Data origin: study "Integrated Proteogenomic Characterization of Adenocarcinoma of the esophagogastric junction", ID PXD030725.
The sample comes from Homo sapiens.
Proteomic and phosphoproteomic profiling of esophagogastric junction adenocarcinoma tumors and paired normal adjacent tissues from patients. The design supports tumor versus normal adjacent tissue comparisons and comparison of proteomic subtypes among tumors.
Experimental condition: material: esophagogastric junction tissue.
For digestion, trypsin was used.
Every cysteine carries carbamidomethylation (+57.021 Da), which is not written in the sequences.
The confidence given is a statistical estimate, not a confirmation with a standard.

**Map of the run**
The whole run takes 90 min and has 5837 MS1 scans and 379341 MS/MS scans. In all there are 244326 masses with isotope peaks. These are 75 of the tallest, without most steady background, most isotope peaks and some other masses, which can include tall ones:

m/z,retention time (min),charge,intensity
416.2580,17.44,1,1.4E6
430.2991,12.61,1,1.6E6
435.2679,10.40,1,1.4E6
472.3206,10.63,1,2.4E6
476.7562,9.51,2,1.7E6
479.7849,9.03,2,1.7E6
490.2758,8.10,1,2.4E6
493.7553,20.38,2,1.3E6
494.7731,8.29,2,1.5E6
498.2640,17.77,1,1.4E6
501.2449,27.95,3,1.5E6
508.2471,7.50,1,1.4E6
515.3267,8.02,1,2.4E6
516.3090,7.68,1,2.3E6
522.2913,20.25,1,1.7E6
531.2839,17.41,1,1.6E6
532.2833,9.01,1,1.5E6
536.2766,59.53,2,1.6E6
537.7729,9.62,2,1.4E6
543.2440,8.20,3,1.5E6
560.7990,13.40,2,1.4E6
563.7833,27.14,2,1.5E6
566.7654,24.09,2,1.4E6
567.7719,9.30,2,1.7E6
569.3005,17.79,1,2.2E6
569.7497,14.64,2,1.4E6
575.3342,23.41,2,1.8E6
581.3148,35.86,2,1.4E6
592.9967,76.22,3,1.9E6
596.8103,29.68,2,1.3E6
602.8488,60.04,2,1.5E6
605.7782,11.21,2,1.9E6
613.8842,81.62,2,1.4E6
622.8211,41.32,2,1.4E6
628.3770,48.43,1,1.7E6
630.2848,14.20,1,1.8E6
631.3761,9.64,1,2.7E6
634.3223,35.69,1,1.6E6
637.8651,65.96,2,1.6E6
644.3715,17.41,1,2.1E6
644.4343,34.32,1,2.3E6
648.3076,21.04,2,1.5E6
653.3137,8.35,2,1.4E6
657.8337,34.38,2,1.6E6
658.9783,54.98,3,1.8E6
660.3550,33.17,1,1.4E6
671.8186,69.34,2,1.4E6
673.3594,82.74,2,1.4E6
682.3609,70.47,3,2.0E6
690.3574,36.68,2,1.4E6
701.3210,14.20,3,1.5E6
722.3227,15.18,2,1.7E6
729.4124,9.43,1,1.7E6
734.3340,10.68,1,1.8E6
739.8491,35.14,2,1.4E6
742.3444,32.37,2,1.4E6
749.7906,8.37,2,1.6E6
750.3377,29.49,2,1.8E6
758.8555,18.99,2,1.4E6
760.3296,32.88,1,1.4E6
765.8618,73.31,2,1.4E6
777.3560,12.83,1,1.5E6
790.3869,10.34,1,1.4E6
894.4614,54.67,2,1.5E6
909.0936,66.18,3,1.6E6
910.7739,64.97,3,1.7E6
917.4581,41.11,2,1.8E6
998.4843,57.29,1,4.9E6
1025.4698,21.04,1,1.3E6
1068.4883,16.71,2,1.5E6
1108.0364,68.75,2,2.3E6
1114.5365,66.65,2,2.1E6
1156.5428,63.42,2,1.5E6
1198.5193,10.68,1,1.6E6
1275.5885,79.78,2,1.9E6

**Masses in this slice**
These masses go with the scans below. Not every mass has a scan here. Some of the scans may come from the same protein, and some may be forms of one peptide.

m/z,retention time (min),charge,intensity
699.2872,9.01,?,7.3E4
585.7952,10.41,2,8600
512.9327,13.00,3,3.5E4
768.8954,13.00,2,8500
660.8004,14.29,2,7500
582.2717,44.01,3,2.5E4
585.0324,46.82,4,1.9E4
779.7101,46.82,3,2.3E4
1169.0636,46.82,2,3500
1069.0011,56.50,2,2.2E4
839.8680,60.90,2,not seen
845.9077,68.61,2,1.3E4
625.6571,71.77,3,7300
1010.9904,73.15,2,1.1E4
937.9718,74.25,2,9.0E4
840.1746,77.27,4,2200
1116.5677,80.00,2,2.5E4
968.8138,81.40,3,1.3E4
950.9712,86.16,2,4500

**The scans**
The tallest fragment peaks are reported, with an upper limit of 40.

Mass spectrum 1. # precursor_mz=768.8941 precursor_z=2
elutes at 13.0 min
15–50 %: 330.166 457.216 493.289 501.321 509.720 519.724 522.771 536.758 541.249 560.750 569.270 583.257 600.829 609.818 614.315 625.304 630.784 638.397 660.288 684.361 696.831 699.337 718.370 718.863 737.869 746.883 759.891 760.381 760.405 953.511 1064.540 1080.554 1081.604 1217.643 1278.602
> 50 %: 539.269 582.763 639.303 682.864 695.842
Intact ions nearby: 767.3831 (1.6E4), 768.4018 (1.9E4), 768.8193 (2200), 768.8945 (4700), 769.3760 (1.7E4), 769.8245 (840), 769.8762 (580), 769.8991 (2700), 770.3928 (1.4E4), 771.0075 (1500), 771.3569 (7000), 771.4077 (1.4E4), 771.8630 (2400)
Top candidate: TAFHQEQGHQLLK (prob. 99%)
Protein: Thiopurine S-methyltransferase (TPMT, P51580)
Identified fragments:
638.397 → y5+
1217.643 → y10+
682.864 → y11++
718.370 → y12++
457.216 → b4+
582.763 → b10++
639.303 → b11++
695.842 → b12++
509.720 → b9-H2O++
630.784 → b11-NH3++
759.891 → parent-H2O++
760.381 → parent-NH3++

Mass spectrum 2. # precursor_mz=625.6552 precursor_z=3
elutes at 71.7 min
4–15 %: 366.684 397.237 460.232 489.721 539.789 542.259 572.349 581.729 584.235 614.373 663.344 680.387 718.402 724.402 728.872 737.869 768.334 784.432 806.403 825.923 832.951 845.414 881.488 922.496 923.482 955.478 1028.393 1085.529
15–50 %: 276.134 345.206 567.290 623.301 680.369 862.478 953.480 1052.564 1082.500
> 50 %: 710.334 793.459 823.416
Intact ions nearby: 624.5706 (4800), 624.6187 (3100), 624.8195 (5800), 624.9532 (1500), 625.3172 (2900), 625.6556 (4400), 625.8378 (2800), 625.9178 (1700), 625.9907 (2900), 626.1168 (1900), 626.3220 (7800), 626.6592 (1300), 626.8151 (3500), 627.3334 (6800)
Top candidate: KFQYLLCVLSYDPTK (prob. 99%)
Protein: Thiopurine S-methyltransferase (TPMT, P51580)
Identified fragments:
460.232 → y4+
623.301 → y5+
710.334 → y6+
823.416 → y7+
922.496 → y8+
1082.500 → y9+
567.290 → b4+
680.369 → b5+
793.459 → b6+
397.237 → b6++
953.480 → b7+
1052.564 → b8+
806.403 → y7-NH3+
663.344 → b5-NH3+
276.134 → internal-FQ

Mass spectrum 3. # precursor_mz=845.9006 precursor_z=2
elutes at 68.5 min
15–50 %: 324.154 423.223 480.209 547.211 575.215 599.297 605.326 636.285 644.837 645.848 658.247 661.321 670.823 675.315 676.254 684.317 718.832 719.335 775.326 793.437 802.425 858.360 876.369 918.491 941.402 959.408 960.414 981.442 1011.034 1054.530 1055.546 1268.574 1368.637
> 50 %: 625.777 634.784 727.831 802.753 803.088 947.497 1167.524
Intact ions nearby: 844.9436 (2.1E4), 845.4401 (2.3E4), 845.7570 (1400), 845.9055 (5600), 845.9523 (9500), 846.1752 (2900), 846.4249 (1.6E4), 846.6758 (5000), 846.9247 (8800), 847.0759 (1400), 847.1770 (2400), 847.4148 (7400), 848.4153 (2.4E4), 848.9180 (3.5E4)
Top candidate: AIEEGVNHMWTVSAF (prob. 75%)
Protein: Glucosamine-6-phosphate deaminase 1 (GNPDA1, P46926) (or a close relative), if the peptide is right
Identified fragments:
324.154 → y3+
423.223 → y4+
599.297 → b6+
981.442 → b9+
1167.524 → b10+
1268.574 → b11+
634.784 → b11++
684.317 → b12++
727.831 → b13++
625.777 → b11-H2O++
675.315 → b12-H2O++
718.832 → b13-H2O++
719.335 → b13-NH3++

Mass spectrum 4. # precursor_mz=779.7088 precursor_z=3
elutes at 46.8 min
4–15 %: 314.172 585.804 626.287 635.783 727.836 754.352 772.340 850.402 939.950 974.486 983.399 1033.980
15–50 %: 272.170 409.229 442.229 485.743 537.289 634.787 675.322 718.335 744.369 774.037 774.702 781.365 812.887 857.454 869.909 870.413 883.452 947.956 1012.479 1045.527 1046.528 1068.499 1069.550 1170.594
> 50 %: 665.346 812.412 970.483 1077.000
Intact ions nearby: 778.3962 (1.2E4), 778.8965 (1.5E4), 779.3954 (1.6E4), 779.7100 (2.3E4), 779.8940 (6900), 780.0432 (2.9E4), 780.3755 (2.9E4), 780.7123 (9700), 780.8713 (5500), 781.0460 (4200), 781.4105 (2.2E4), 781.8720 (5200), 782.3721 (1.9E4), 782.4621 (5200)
Top candidate: AIEEGVNHMWTVSAFQQHPR (prob. 99%)
Protein: Glucosamine-6-phosphate deaminase 1 (GNPDA1, P46926) (or a close relative)
Identified fragments:
272.170 → y2+
409.229 → y3+
537.289 → y4+
665.346 → y5+
812.412 → y6+
883.452 → y7+
442.229 → y7++
970.483 → y8+
485.743 → y8++
1069.550 → y9+
1170.594 → y10+
585.804 → y10++
744.369 → y12++
812.887 → y13++
869.909 → y14++
947.956 → y16++
1012.479 → y17++
1077.000 → y18++
718.335 → y18+++
314.172 → b3+
850.402 → b8+
634.787 → b11++
727.836 → b13++
675.322 → b12-H2O++
754.352 → b14-H2O++
774.037 → parent-NH3+++
870.413 → y14++ 13C

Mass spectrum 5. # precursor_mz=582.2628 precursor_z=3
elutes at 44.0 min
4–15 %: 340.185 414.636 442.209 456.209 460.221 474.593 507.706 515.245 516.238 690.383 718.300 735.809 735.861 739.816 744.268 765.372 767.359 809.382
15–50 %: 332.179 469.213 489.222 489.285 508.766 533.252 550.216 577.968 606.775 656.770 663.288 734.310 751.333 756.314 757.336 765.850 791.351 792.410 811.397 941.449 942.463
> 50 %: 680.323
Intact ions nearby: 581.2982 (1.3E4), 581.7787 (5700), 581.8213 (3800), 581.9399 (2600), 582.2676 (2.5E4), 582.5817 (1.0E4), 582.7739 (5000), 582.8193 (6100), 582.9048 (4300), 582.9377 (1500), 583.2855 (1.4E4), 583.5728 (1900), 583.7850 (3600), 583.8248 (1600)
Top candidate: DVDHLGNWQFQEEK (prob. 90%)
Protein: Ubiquitin carboxyl-terminal hydrolase 40 (USP40, Q9NVE5)
Identified fragments:
533.252 → y4+
680.323 → y5+
765.850 → y12++
751.333 → b7+
469.213 → b8++
606.775 → b10++
515.245 → y4-H2O+
516.238 → y4-NH3+
663.288 → y5-NH3+
791.351 → y6-NH3+
489.222 → y7-NH3++
757.336 → y12-NH3++
734.310 → b7-NH3+

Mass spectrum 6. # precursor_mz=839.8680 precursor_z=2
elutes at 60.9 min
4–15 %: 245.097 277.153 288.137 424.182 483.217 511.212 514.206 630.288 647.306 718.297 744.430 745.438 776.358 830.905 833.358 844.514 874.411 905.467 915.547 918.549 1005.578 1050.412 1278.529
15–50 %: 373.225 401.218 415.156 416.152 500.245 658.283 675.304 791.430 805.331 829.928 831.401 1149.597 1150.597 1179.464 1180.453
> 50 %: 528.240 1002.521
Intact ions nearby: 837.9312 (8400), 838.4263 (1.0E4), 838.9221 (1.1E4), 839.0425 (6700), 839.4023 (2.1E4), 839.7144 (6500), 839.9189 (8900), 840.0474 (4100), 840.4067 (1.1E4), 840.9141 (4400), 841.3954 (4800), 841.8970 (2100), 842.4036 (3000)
Top candidate: VMGIVENMSGFTCPH (prob. 99%)
Protein: Cytosolic Fe-S cluster assembly factor NUBP2 (NUBP2, Q9Y5Y2)
Identified fragments:
514.206 → y4+
718.297 → y6+
805.331 → y7+
1050.412 → y9+
1179.464 → y10+
1278.529 → y11+
288.137 → b3+
401.218 → b4+
874.411 → b8+
373.225 → a4+

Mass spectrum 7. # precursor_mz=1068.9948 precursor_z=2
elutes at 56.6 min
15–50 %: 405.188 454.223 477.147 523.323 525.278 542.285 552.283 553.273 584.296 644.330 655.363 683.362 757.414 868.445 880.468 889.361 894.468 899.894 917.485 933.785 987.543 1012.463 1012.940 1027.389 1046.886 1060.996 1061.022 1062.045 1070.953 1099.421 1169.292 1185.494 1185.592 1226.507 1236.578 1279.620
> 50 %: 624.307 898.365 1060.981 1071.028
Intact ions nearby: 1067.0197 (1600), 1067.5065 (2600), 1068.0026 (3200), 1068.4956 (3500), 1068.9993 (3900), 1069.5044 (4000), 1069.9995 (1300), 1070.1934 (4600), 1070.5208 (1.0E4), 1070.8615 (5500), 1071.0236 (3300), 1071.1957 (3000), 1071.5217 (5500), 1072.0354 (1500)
Top candidate: ILDGNAVDLQAECDAFEEK (prob. 75%)
Protein: Glucosamine-6-phosphate deaminase 1 (GNPDA1, P46926), if the peptide is right
Identified fragments:
898.365 → y7+
1027.389 → y8+
1226.507 → y10+
1012.463 → y18++
584.296 → b6+
683.362 → b7+
894.468 → b9-NH3+

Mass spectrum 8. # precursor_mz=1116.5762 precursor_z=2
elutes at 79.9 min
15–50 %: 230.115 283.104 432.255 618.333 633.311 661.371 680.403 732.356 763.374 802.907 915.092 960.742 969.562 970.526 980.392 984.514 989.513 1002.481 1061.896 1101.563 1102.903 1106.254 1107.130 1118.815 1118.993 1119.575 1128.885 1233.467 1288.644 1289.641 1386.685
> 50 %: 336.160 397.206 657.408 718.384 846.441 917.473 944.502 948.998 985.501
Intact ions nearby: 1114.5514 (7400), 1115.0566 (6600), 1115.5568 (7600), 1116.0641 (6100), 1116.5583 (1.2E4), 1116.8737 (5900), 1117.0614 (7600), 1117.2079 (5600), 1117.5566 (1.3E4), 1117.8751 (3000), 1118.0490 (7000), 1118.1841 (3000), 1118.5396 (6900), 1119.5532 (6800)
Top candidate: TYAPALDLVWNAAQGGTAGSLR (prob. 90%)
Protein: Ubiquitin carboxyl-terminal hydrolase 40 (USP40, Q9NVE5)
Identified fragments:
432.255 → y4+
661.371 → y7+
718.384 → y8+
846.441 → y9+
917.473 → y10+
1288.644 → y13+
948.998 → y19++
984.514 → y20++
336.160 → b3+
732.356 → b7+
944.502 → b9+
1386.685 → b13+
970.526 → y11-H2O+
397.206 → internal-PALD
1289.641 → y13+ 13C

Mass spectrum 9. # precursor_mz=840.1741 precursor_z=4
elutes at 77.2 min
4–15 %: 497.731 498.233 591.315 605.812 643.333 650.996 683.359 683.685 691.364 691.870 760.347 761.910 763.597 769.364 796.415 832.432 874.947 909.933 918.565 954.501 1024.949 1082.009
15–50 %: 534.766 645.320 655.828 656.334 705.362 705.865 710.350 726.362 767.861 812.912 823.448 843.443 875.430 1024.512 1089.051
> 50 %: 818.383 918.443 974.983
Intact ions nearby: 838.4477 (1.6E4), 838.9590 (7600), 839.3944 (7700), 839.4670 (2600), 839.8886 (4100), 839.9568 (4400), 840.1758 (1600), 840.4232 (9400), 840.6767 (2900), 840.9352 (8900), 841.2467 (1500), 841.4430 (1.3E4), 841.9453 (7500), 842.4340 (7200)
Top candidate: LSAMHGLIMGGLEVISITDNTPIPHN[Deamidated]GCRPR (prob. 85%)
Protein: Small ribosomal subunit protein uS11m (MRPS11, P82912)
Identified fragments:
645.320 → y5+
760.347 → y6+
497.731 → y8++
710.350 → y12++
767.861 → y13++
818.383 → y14++
918.443 → y16++
974.983 → y17++
1024.512 → y18++
683.359 → y18+++
1089.051 → y19++
726.362 → y19+++
823.448 → b8+
954.501 → b9+
534.766 → b11++
591.315 → b12++
655.828 → b13++
705.362 → b14++
761.910 → b15++
909.933 → y16-NH3++
796.415 → b16-H2O++
498.233 → y8++ 13C
656.334 → b13++ 13C
705.865 → b14++ 13C

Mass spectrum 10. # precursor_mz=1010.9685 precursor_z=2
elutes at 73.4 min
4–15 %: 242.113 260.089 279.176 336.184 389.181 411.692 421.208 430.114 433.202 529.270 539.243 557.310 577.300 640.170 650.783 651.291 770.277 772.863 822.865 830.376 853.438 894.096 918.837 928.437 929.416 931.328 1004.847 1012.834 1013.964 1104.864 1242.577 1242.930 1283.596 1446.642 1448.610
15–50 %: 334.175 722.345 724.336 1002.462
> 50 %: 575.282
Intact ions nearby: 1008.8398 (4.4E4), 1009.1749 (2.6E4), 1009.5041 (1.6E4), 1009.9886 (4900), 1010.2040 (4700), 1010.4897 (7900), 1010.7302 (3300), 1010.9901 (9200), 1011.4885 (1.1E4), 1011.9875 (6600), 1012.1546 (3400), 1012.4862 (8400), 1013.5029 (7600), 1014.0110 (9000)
Top candidate: TLEEGHDFIQEFPGSPAF (prob. 70%)
Protein: Cytosolic Fe-S cluster assembly factor NUBP2 (NUBP2, Q9Y5Y2), if the peptide is right
Identified fragments:
334.175 → y3+
421.208 → y4+
575.282 → y6+
722.345 → y7+
929.416 → b8+
1446.642 → b12+
928.437 → b17++
830.376 → y15-H2O++
1002.462 → parent-NH3++
242.113 → internal-PGS
389.181 → internal-FPGS

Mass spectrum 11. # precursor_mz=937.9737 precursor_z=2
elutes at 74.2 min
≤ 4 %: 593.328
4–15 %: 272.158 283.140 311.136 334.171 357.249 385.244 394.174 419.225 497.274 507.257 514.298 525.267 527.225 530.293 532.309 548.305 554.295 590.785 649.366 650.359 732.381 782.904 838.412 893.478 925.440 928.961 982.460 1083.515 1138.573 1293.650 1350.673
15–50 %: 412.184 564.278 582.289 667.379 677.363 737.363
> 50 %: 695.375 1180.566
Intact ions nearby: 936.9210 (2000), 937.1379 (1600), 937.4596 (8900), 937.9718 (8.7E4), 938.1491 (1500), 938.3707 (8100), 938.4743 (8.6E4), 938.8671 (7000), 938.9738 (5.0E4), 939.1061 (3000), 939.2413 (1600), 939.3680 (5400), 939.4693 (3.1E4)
Top candidate: YFTLGLPTGSTPLGCYK (prob. 99%)
Protein: Glucosamine-6-phosphate deaminase 1 (GNPDA1, P46926) (or a close relative)
Identified fragments:
527.225 → y4+
737.363 → y6+
838.412 → y7+
925.440 → y8+
982.460 → y9+
1083.515 → y10+
1180.566 → y11+
590.785 → y11++
1293.650 → y12+
1350.673 → y13+
732.381 → y14++
782.904 → y15++
311.136 → b2+
412.184 → b3+
525.267 → b4+
582.289 → b5+
695.375 → b6+
893.478 → b8+
1138.573 → b11+
394.174 → b3-H2O+
507.257 → b4-H2O+
564.278 → b5-H2O+
677.363 → b6-H2O+
283.140 → a2+
497.274 → a4+
554.295 → a5+
667.379 → a6+
928.961 → parent-H2O++
272.158 → internal-TLG
385.244 → internal-TLGL
419.225 → internal-FTLG

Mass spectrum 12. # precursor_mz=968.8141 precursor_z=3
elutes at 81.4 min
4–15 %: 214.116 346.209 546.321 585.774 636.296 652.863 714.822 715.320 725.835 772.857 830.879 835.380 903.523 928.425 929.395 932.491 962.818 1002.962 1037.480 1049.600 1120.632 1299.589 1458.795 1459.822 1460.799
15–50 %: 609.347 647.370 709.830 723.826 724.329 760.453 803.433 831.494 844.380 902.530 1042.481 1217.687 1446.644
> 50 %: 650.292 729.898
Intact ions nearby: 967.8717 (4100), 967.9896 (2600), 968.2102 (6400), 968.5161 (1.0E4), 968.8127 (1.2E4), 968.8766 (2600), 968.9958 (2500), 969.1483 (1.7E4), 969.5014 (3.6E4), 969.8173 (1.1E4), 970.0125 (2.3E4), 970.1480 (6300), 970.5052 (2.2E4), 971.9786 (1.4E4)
Top candidate: TLEEGHDFIQEFPGSPAFAALTSIAQK (prob. 99%)
Protein: Cytosolic Fe-S cluster assembly factor NUBP2 (NUBP2, Q9Y5Y2)
Identified fragments:
346.209 → y3+
546.321 → y5+
647.370 → y6+
760.453 → y7+
831.494 → y8+
902.530 → y9+
1049.600 → y10+
1120.632 → y11+
1217.687 → y12+
609.347 → y12++
652.863 → y13++
1458.795 → y15+
729.898 → y15++
803.433 → y16++
929.395 → b8+
1042.481 → b9+
585.774 → b10++
1299.589 → b11+
650.292 → b11++
1446.644 → b12+
723.826 → b12++
844.380 → b15++
928.425 → b17++
1037.480 → b19++
714.822 → b12-H2O++
715.320 → b12-NH3++
835.380 → b15-H2O++
962.818 → parent-H2O+++
724.329 → b12++ 13C

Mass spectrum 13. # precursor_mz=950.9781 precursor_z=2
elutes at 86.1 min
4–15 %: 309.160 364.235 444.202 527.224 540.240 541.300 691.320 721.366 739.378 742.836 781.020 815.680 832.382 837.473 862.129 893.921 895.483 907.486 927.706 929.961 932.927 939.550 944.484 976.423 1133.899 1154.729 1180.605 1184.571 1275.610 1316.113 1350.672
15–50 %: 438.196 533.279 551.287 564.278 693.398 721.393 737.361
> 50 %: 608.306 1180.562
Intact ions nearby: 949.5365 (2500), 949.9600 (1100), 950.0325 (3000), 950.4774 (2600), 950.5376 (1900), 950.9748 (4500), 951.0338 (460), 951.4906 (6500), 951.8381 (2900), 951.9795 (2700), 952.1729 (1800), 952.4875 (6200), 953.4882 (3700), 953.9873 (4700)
Top candidate: [Delta:H(2)C(2)]-YFTLGLPTGSTPLGCYK (prob. 40%)
Protein: Glucosamine-6-phosphate deaminase 1 (GNPDA1, P46926) (or a close relative), if the peptide is right
Identified fragments:
527.224 → y4+
737.361 → y6+
1180.562 → y11+
1350.672 → y13+
438.196 → b3+
551.287 → b4+
608.306 → b5+
721.393 → b6+
533.279 → b4-H2O+
309.160 → a2+
693.398 → a6+

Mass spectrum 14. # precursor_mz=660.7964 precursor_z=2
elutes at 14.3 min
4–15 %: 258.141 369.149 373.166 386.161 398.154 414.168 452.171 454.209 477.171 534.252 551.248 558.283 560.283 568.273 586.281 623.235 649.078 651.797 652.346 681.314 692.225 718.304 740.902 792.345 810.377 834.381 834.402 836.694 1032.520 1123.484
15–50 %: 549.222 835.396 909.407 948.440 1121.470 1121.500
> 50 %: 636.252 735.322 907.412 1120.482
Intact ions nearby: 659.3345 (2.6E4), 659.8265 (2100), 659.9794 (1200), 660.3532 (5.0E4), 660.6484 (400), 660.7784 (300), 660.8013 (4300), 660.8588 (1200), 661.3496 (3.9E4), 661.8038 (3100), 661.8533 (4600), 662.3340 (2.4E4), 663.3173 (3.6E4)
Top candidate: GAGNNPEFEETR (prob. 80%)
Protein: LIM domain-containing protein 1 (LIMD1, Q9UGP4), if the peptide is right
Identified fragments:
534.252 → y4+
681.314 → y5+
810.377 → y6+
907.412 → y7+
454.209 → y7++
414.168 → b5+
792.345 → y6-H2O+
623.235 → b7-NH3+
651.797 → parent-H2O++

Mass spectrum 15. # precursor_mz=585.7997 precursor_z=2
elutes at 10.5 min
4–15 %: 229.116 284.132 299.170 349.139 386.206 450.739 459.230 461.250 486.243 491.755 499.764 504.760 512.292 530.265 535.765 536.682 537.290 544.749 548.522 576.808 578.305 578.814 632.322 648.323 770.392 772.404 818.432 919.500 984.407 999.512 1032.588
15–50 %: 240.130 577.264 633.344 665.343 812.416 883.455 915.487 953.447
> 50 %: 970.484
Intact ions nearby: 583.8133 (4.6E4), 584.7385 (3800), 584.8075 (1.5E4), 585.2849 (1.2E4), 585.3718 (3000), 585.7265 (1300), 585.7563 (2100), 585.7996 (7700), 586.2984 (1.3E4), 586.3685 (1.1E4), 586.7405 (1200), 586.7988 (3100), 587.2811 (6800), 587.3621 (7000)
Against scan 4, the neutral mass is about 1166.52 Da lighter. Recurring here: that scan's y4+, y5+, y6+, y7+ and y8+.
Top candidate: TVSAFQQHPR (prob. 99%)
Protein: Glucosamine-6-phosphate deaminase 1 (GNPDA1, P46926) (or a close relative)
Identified fragments:
537.290 → y4+
665.343 → y5+
812.416 → y6+
883.455 → y7+
970.484 → y8+
648.323 → y5-NH3+

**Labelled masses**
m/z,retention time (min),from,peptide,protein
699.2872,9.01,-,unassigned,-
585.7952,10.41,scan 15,TVSAFQQHPR,GNPDA1 (or a close relative)
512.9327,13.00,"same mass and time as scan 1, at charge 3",TAFHQEQGHQLLK,TPMT
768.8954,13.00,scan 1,TAFHQEQGHQLLK,TPMT
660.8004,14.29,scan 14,GAGNNPEFEETR (uncertain),"LIMD1, if the peptide is right"
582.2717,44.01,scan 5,DVDHLGNWQFQEEK,USP40
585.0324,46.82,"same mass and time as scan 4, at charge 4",AIEEGVNHMWTVSAFQQHPR,GNPDA1 (or a close relative)
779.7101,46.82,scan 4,AIEEGVNHMWTVSAFQQHPR,GNPDA1 (or a close relative)
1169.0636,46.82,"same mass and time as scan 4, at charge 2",AIEEGVNHMWTVSAFQQHPR,GNPDA1 (or a close relative)
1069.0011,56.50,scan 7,ILDGNAVDLQAECDAFEEK (uncertain),"GNPDA1, if the peptide is right"
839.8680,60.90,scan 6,VMGIVENMSGFTCPH,NUBP2
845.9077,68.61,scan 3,AIEEGVNHMWTVSAF (uncertain),"GNPDA1 (or a close relative), if the peptide is right"
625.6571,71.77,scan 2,KFQYLLCVLSYDPTK,TPMT
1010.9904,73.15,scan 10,TLEEGHDFIQEFPGSPAF (uncertain),"NUBP2, if the peptide is right"
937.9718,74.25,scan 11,YFTLGLPTGSTPLGCYK,GNPDA1 (or a close relative)
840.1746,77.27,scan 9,LSAMHGLIMGGLEVISITDNTPIPHN[Deamidated]GCRPR,MRPS11
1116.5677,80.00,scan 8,TYAPALDLVWNAAQGGTAGSLR,USP40
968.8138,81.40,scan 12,TLEEGHDFIQEFPGSPAFAALTSIAQK,NUBP2
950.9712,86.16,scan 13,[Delta:H(2)C(2)]-YFTLGLPTGSTPLGCYK (only a guess),"GNPDA1 (or a close relative), if the peptide is right"

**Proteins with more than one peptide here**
- Scans 1 and 2: 2 peptides of Thiopurine S-methyltransferase (TPMT, P51580). These scans cover residues 38-50 and 177-191 of its 245 residues.
- Scans 4, 11 and 15: 3 peptides of Glucosamine-6-phosphate deaminase 1 (GNPDA1, P46926). These scans cover residues 34-50 and 215-234 of its 289 residues. Each could also come from a close relative. Scans 3, 7 and 13 may belong here too.
- Scans 5 and 8: 2 peptides of Ubiquitin carboxyl-terminal hydrolase 40 (USP40, Q9NVE5). These scans cover residues 312-325 and 1082-1103 of its 1235 residues.
- Scans 6 and 12: 2 peptides of Cytosolic Fe-S cluster assembly factor NUBP2 (NUBP2, Q9Y5Y2). These scans cover residues 184-198 and 235-261 of its 271 residues. Scan 10 may belong here too.